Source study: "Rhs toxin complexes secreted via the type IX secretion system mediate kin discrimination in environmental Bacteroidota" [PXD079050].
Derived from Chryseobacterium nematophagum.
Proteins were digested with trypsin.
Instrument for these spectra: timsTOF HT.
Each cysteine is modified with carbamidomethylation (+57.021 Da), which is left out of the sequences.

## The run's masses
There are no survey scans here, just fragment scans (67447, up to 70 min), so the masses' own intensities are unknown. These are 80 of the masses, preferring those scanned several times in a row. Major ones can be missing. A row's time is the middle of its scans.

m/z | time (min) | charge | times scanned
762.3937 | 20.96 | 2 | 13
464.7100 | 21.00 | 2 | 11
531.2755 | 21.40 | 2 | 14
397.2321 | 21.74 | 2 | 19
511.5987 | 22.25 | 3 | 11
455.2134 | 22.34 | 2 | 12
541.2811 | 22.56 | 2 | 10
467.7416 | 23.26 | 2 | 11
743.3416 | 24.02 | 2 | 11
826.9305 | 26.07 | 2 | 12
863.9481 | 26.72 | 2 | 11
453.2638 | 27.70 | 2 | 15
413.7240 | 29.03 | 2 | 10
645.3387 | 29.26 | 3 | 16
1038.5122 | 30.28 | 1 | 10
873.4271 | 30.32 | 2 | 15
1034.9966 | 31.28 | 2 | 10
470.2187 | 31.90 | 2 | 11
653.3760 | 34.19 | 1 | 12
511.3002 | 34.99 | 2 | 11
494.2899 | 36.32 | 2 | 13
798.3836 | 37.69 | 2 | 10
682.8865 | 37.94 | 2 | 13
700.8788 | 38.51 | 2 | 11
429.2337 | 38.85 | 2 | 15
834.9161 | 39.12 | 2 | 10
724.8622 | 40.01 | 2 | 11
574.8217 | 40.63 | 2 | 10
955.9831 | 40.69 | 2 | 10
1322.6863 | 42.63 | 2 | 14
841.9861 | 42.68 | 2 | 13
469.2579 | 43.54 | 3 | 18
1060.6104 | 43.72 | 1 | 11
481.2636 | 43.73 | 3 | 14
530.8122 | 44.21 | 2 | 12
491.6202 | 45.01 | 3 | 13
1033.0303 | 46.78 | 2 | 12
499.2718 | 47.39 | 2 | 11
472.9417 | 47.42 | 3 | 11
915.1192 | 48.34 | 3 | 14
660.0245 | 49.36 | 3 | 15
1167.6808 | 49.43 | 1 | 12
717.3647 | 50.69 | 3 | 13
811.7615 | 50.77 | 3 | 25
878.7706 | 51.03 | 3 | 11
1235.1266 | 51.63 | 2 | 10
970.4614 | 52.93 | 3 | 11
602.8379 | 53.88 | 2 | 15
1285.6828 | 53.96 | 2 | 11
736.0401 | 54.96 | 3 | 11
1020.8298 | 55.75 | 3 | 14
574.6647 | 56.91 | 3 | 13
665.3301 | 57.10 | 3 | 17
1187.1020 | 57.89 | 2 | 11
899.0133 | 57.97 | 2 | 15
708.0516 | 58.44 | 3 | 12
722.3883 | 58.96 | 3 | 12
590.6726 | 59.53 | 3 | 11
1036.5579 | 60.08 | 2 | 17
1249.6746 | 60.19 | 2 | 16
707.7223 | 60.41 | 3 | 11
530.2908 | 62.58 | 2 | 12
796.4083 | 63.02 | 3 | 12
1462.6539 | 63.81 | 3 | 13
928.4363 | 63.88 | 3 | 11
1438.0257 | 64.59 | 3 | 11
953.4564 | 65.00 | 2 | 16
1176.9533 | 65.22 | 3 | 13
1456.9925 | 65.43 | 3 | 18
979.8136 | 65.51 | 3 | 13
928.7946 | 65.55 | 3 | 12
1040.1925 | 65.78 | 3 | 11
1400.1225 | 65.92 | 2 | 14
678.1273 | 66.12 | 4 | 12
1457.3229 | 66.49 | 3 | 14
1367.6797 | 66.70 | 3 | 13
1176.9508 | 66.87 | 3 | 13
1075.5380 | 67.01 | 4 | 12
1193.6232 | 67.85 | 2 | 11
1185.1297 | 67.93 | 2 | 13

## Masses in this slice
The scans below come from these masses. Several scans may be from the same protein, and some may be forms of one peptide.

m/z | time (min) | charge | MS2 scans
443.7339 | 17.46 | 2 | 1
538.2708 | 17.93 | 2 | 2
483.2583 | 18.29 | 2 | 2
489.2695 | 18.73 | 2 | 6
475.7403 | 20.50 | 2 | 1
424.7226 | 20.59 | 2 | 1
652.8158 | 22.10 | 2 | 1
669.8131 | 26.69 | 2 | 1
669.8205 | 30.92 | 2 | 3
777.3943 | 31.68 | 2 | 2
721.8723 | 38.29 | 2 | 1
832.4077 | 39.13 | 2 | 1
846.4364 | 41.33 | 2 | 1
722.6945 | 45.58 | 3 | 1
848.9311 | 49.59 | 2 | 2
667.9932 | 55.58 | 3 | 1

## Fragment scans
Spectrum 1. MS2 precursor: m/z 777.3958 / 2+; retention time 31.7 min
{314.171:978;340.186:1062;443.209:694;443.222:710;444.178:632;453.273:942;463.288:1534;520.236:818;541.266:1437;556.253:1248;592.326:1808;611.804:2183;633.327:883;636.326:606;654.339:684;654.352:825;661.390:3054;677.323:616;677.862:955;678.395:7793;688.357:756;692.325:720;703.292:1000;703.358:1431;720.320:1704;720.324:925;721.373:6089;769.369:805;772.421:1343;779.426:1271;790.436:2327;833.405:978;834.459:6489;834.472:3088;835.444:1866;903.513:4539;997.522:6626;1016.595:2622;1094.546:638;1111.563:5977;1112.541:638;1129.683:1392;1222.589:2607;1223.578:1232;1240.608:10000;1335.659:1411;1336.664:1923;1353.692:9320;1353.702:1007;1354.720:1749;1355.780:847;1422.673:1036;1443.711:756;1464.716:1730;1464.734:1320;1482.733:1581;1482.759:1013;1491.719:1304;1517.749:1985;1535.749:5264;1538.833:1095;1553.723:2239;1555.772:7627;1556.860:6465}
Proposed peptide: AEIENYIEETSKK (0.99)
Peak identities:
* 314.17 = b3
* 443.21 = b4
* 463.29 = y4
* 592.33 = y5
* 611.80 = y10-H2O^2
* 692.33 = a6
* 703.29 = b6-NH3
* 703.36 = y6-H2O
* 720.32 = b6
* 721.37 = y6
* 833.41 = b7
* 834.46 = y7
* 997.52 = y8
* 1094.55 = y9-NH3
* 1111.56 = y9
* 1222.59 = y10-H2O
* 1223.58 = y10-NH3
* 1240.61 = y10
* 1336.66 = y11-NH3
* 1353.69 = y11
* 1464.72 = y12-H2O
* 1482.73 = y12

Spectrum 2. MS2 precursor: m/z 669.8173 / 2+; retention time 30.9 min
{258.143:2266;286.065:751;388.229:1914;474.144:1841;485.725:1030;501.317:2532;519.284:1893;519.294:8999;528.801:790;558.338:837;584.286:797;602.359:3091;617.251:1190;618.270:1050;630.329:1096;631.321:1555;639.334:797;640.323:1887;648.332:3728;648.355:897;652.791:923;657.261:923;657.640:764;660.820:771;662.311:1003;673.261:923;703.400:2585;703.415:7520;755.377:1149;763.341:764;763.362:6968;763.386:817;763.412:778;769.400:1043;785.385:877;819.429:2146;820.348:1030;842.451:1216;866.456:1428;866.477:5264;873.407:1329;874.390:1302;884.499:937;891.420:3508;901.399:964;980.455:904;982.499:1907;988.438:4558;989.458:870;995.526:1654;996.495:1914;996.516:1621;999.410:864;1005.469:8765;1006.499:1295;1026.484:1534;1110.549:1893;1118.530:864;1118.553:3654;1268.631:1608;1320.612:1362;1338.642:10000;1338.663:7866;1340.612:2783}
Proposed peptide: GYINQDEPFQK (0.99)
Peak identities:
* 258.14 = y2-NH3
* 519.29 = y4
* 630.33 = y5-H2O
* 648.33 = y5
* 660.82 = p-H2O^2
* 763.36 = y6
* 820.35 = b7
* 873.41 = y7-H2O
* 874.39 = y7-NH3
* 891.42 = y7
* 988.44 = y8-NH3
* 1005.47 = y8
* 1118.55 = y9
* 1338.64 = p
Likely co-fragmented peptide: NDDEYTTLVNR, charge 2, m/z 670.31; its peaks: y3 388.23, b4 474.14, y4 501.32, y5 602.36, y6 703.42, y7 866.48, y9 1110.55

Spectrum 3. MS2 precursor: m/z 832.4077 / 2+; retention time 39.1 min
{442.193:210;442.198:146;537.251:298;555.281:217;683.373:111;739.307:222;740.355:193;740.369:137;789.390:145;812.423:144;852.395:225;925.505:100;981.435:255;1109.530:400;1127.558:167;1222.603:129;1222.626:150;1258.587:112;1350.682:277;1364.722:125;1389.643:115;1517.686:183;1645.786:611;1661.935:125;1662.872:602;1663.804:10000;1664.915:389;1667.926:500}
Proposed peptide: SPEQLKELSDMMQK (0.99)
Peak identities:
* 442.19 = b4
* 537.25 = y4
* 555.28 = b5
* 683.37 = b6
* 739.31 = y6
* 740.37 = y12^2
* 812.42 = b7
* 852.40 = y7
* 925.51 = b8
* 981.44 = y8
* 1109.53 = y9
* 1127.56 = b10
* 1222.63 = y10
* 1258.59 = b11
* 1350.68 = y11
* 1389.64 = b12
* 1517.69 = b13
* 1663.80 = p

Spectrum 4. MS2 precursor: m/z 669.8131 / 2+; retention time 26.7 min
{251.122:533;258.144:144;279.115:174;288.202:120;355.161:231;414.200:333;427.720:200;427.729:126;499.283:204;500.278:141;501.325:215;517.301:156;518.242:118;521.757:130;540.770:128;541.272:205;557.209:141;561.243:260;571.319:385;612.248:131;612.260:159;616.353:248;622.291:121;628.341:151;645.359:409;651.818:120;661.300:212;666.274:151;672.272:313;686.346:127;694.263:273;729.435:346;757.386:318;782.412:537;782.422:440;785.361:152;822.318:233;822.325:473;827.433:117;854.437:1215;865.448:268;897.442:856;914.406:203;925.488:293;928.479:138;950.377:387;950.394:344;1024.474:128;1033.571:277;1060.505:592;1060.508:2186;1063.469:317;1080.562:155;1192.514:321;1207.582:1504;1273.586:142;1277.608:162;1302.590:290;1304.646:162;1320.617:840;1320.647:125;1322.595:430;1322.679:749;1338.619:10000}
Proposed peptide: MFYDHQQIEK (0.99)
Peak identities:
* 251.12 = a2
* 258.14 = y2-H2O
* 279.12 = b2
* 499.28 = y4-H2O
* 500.28 = y4-NH3
* 517.30 = y4
* 521.76 = y8-H2O^2
* 557.21 = b4
* 628.34 = y5-NH3
* 645.36 = y5
* 661.30 = p-NH3^2
* 666.27 = a5
* 694.26 = b5
* 782.41 = y6
* 822.33 = b6
* 897.44 = y7
* 950.38 = b7
* 1060.51 = y8
* 1063.47 = b8
* 1192.51 = b9
* 1207.58 = y9
* 1338.62 = p

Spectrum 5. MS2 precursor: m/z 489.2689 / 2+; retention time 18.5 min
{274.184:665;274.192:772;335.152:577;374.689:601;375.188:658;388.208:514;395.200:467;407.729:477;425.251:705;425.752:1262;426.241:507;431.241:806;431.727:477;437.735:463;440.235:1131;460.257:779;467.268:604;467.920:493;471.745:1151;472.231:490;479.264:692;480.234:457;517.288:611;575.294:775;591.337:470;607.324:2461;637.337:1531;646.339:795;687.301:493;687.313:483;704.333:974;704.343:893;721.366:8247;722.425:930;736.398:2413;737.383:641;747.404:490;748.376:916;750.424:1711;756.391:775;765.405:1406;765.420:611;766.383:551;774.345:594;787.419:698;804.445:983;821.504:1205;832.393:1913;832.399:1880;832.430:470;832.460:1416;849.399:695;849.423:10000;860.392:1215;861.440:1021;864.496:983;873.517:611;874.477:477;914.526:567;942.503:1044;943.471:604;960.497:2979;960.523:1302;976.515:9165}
Proposed peptide: KQNFGQ(+0.98)VR (0.90)
Peak identities:
* 274.18 = y2
* 460.26 = y4
* 575.29 = b5
* 607.32 = y5
* 687.31 = b6-NH3
* 704.33 = b6
* 721.37 = y6
* 832.39 = y7-NH3
* 849.42 = y7

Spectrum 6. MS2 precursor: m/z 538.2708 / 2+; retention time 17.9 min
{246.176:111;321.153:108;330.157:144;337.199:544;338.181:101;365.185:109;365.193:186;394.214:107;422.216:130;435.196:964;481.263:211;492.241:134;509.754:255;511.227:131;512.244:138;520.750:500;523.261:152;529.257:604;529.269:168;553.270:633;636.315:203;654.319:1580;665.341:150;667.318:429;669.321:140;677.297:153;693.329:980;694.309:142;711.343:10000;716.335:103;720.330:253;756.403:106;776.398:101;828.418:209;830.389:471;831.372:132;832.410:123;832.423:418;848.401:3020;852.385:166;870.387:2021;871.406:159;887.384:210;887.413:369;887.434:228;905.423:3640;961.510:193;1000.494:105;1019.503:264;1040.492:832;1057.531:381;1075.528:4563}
Proposed peptide: GIGHGTTNYR (0.99)
Peak identities:
* 321.15 = y2-NH3
* 337.20 = a4
* 338.18 = y2
* 365.19 = b4
* 422.22 = b5
* 435.20 = y3-NH3
* 509.75 = y9^2
* 523.26 = b6
* 529.26 = p-H2O^2
* 553.27 = y4
* 636.32 = y5-H2O
* 654.32 = y5
* 693.33 = y6-H2O
* 694.31 = y6-NH3
* 711.34 = y6
* 720.33 = b8-H2O
* 830.39 = y7-H2O
* 831.37 = y7-NH3
* 848.40 = y7
* 887.41 = y8-H2O
* 905.42 = y8
* 1000.49 = y9-H2O
* 1075.53 = p

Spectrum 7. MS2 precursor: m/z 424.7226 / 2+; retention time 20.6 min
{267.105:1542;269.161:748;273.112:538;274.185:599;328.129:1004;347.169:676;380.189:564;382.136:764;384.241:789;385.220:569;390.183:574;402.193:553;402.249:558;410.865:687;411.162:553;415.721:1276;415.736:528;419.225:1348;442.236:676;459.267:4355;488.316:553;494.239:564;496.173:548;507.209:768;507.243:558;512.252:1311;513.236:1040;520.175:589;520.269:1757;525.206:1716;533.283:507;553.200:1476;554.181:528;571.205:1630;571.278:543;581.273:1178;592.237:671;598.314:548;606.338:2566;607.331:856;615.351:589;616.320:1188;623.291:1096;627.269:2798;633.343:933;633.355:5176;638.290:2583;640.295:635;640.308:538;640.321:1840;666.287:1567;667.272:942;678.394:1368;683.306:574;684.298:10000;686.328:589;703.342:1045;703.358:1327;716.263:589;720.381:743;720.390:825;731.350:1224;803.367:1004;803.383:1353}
Proposed peptide: QNFGQVR (0.99)
Peak identities:
* 274.19 = y2
* 385.22 = y3-NH3
* 390.18 = b3
* 402.25 = y3
* 415.72 = p-H2O^2
* 442.24 = y4-NH3
* 459.27 = y4
* 606.34 = y5
* 703.36 = y6-NH3
* 720.38 = y6

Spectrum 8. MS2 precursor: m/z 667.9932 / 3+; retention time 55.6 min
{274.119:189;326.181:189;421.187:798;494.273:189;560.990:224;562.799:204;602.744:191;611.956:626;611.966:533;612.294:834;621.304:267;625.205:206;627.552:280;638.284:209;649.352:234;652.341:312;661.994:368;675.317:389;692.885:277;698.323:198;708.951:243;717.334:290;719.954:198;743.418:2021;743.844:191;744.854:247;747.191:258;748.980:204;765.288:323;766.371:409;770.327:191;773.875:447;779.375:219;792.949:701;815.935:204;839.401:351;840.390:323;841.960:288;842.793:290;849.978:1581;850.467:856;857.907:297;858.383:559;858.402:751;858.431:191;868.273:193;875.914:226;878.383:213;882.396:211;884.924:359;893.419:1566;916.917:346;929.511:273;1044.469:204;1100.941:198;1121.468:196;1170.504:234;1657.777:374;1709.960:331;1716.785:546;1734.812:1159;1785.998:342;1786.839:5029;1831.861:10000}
Proposed peptide: GLPGMIFEIYDDKDNFK (0.99)
Peak identities:
* 326.18 = y5^2
* 661.99 = p-H2O^3
* 675.32 = int PGMIFE
* 717.33 = y11^2
* 766.37 = y6
* 773.88 = y12^2
* 839.40 = y13^2
* 1044.47 = y8
* 1716.79 = y14-H2O
* 1734.81 = y14
* 1831.86 = y15

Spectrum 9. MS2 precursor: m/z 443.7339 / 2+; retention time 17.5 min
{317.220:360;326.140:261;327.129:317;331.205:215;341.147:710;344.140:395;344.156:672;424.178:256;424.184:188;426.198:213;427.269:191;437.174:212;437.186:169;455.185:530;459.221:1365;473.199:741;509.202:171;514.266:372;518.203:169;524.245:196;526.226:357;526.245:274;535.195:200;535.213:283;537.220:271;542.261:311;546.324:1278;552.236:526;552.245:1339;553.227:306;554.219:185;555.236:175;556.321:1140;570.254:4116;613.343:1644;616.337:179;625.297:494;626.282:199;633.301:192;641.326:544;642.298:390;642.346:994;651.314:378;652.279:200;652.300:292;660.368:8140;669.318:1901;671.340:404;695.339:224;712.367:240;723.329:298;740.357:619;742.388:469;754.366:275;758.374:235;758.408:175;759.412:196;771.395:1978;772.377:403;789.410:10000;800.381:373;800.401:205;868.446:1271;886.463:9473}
Proposed peptide: unidentified

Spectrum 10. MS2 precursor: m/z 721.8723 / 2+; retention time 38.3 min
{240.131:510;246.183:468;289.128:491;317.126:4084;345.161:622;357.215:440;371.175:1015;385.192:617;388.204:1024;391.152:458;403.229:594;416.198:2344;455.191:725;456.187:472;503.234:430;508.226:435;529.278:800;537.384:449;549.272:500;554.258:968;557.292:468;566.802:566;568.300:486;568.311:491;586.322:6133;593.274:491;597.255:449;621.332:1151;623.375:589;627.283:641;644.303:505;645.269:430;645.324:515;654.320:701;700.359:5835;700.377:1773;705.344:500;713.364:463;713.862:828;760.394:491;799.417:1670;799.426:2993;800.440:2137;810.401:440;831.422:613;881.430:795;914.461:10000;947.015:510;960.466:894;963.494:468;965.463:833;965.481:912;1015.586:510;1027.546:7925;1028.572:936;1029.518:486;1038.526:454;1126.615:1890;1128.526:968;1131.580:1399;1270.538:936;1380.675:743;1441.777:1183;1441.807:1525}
Proposed peptide: ANMVLDVNPDQVK (0.99)
Peak identities:
* 246.18 = y2
* 289.13 = a3
* 317.13 = b3
* 345.16 = int NMV
* 357.22 = y3-NH3
* 388.20 = a4
* 416.20 = b4
* 455.19 = int NPDQ
* 529.28 = b5
* 568.31 = y5-H2O
* 586.32 = y5
* 627.28 = b6-NH3
* 644.30 = b6
* 700.36 = y6
* 713.36 = p-NH3^2
* 799.43 = y7
* 914.46 = y8
* 1027.55 = y9
* 1126.62 = y10

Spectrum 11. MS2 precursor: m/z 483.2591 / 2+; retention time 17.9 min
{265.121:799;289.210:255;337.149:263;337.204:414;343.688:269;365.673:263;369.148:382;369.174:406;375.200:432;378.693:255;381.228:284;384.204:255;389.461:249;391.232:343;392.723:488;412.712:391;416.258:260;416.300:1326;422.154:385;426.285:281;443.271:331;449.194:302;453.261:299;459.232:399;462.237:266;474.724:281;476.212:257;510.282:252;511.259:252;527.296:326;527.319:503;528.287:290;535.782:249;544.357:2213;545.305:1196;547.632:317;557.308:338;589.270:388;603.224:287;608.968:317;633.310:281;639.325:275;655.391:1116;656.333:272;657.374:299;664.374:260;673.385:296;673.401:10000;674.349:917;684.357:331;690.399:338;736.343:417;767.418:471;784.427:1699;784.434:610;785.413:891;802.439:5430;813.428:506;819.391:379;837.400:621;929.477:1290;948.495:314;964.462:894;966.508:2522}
Proposed peptide: YEEQLRK (0.98)
Peak identities:
* 265.12 = a2
* 337.20 = y5^2
* 392.72 = y6-H2O^2
* 416.30 = y3
* 422.15 = b3
* 527.30 = int EQLR
* 544.36 = y4
* 655.39 = y5-H2O
* 673.40 = y5
* 784.43 = y6-H2O
* 785.41 = y6-NH3
* 802.44 = y6
* 819.39 = b6

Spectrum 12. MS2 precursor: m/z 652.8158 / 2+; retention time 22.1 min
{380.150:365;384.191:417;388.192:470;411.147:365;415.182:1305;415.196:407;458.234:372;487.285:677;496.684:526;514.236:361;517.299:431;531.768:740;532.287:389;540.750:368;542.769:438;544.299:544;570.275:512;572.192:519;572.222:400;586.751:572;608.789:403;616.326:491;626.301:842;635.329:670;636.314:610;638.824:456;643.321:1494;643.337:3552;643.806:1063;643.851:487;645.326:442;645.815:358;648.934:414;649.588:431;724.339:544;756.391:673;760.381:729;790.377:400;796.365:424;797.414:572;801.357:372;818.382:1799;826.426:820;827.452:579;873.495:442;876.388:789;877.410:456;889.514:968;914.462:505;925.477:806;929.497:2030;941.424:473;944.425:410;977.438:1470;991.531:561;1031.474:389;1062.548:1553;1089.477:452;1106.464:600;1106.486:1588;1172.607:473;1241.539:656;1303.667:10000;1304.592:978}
Proposed peptide: VVETDEDIQEK (0.90)
Peak identities:
* 517.30 = y4
* 643.81 = p-H2O^2
* 876.39 = y7
* 977.44 = y8
* 1089.48 = y9-NH3
* 1106.49 = y9

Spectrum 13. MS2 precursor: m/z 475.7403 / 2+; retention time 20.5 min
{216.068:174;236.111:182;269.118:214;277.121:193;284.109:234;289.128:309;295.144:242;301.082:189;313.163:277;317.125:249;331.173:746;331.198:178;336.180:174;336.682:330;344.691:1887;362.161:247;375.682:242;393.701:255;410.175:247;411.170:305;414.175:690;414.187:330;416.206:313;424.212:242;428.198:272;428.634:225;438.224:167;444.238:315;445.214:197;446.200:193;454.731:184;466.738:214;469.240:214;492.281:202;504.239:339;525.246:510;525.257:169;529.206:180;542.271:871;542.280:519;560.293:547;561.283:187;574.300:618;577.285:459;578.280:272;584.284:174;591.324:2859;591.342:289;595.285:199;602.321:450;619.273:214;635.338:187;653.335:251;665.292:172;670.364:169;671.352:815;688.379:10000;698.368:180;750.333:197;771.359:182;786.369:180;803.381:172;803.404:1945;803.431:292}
Proposed peptide: FEAVGSGQR (0.90)
Peak identities:
* 277.12 = b2
* 466.74 = p-H2O^2
* 504.24 = b5
* 786.37 = y8-NH3
* 803.40 = y8

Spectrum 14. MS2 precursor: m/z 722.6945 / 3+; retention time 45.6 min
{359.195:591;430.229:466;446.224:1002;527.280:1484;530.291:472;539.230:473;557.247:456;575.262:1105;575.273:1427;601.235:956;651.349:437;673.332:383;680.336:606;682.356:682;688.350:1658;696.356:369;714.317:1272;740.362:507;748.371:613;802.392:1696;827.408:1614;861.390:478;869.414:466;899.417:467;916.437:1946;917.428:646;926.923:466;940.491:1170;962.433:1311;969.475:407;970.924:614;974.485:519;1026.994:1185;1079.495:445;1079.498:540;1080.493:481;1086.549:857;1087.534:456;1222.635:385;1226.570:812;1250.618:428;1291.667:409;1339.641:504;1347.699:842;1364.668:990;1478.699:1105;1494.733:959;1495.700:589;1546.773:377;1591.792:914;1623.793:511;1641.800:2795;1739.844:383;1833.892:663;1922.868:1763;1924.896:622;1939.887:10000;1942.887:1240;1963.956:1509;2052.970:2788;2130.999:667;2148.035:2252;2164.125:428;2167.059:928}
Proposed peptide: LISDNHFIFYNNLESPDK (0.99)
Peak identities:
* 359.20 = y3
* 446.22 = y4
* 557.25 = y5-H2O
* 575.26 = y5
* 680.34 = b6
* 688.35 = y6
* 802.39 = y7
* 827.41 = b7
* 869.41 = y14^2
* 899.42 = y8-NH3
* 916.44 = y8
* 926.92 = y15^2
* 940.49 = b8
* 1026.99 = y17^2
* 1079.50 = y9
* 1080.49 = y9 13C
* 1226.57 = y10
* 1250.62 = b10
* 1339.64 = y11
* 1364.67 = b11
* 1478.70 = b12
* 1591.79 = b13
* 1623.79 = y13
* 1922.87 = y16-NH3
* 1939.89 = y16
* 2052.97 = y17

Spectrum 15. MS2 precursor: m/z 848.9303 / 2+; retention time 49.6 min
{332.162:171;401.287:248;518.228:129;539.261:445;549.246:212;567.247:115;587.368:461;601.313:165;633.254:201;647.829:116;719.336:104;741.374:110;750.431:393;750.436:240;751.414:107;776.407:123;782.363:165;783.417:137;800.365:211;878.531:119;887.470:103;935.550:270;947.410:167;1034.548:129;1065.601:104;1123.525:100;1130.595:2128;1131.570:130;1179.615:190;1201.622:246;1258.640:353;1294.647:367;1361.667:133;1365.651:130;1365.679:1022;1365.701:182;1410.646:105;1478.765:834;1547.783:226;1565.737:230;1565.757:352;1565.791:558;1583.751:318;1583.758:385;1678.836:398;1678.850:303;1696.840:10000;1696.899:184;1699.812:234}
Proposed peptide: GFSFGAPTELETEIAK (0.60)
Peak identities:
* 549.25 = b6-H2O
* 567.25 = b6
* 601.31 = y11^2
* 1130.60 = y10
* 1201.62 = y11
* 1258.64 = y12

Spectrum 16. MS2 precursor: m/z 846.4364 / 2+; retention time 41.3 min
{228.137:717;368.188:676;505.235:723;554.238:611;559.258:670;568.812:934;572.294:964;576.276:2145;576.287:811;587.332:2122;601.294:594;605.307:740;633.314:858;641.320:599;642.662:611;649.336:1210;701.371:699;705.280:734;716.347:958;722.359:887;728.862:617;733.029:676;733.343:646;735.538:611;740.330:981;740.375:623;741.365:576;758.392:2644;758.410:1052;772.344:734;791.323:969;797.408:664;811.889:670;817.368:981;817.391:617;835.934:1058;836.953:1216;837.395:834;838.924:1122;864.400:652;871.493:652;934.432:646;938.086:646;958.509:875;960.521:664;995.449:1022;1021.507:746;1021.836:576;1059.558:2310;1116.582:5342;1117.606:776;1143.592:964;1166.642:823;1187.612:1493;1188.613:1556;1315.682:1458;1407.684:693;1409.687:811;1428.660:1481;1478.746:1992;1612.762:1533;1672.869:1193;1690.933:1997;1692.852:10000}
Proposed peptide: GGVYQAGTLSGNPLAMR (0.98)
Peak identities:
* 505.24 = b5
* 559.26 = b6-NH3
* 576.28 = b6
* 587.33 = y5
* 649.34 = y13-H2O^2
* 701.37 = y6
* 716.35 = b8-H2O
* 741.37 = y7-NH3
* 758.39 = y7
* 958.51 = y9
* 1059.56 = y10
* 1116.58 = y11
* 1187.61 = y12
* 1188.61 = y12 13C
* 1315.68 = b14
* 1478.75 = y14

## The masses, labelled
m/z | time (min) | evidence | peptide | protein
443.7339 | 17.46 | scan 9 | unassigned | -
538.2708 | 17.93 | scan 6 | GIGHGTTNYR | leuS
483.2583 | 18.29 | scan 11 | YEEQLRK | leuS
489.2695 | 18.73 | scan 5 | KQNFGQ(+0.98)VR | TerD family protein (A0A3M7LAJ8)
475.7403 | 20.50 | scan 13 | FEAVGSGQR | TerD family protein (A0A3M7LAJ8)
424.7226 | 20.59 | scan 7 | QNFGQVR | TerD family protein (A0A3M7LAJ8)
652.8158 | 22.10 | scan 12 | VVETDEDIQEK | leuS
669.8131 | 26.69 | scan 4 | MFYDHQQIEK | leuS
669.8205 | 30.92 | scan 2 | GYINQDEPFQK | leuS
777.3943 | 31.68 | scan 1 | AEIENYIEETSKK | leuS
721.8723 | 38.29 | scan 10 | ANMVLDVNPDQVK | GLPGLI family protein (A0A3M7LGK6)
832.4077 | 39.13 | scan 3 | SPEQLKELSDMMQK | GLPGLI family protein (A0A3M7LGK6)
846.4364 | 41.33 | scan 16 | GGVYQAGTLSGNPLAMR | hemL
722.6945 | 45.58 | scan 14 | LISDNHFIFYNNLESPDK | TerD family protein (A0A3M7LAJ8)
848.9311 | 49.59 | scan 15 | GFSFGAPTELETEIAK (uncertain) | hemL, if the peptide is right
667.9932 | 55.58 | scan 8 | GLPGMIFEIYDDKDNFK | GLPGLI family protein (A0A3M7LGK6)

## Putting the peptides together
- Scans 1, 2, 4, 6, 11 and 12: 6 peptides of Leucine--tRNA ligase (leuS, A0A3M7L694). These scans cover residues 1-10, 107-113, 333-345, 416-426, 461-470 and 619-629 of its 937 residues.
- Scans 3, 8 and 10: 3 peptides of GLPGLI family protein (D1632_03885, A0A3M7LGK6). These scans cover residues 46-58, 161-177 and 250-263 of its 283 residues.
- Scans 5, 7, 13 and 14: 4 peptides of TerD family protein (D1632_16020, A0A3M7LAJ8). These scans cover residues 50-67, 114-121 and 165-173 of its 184 residues.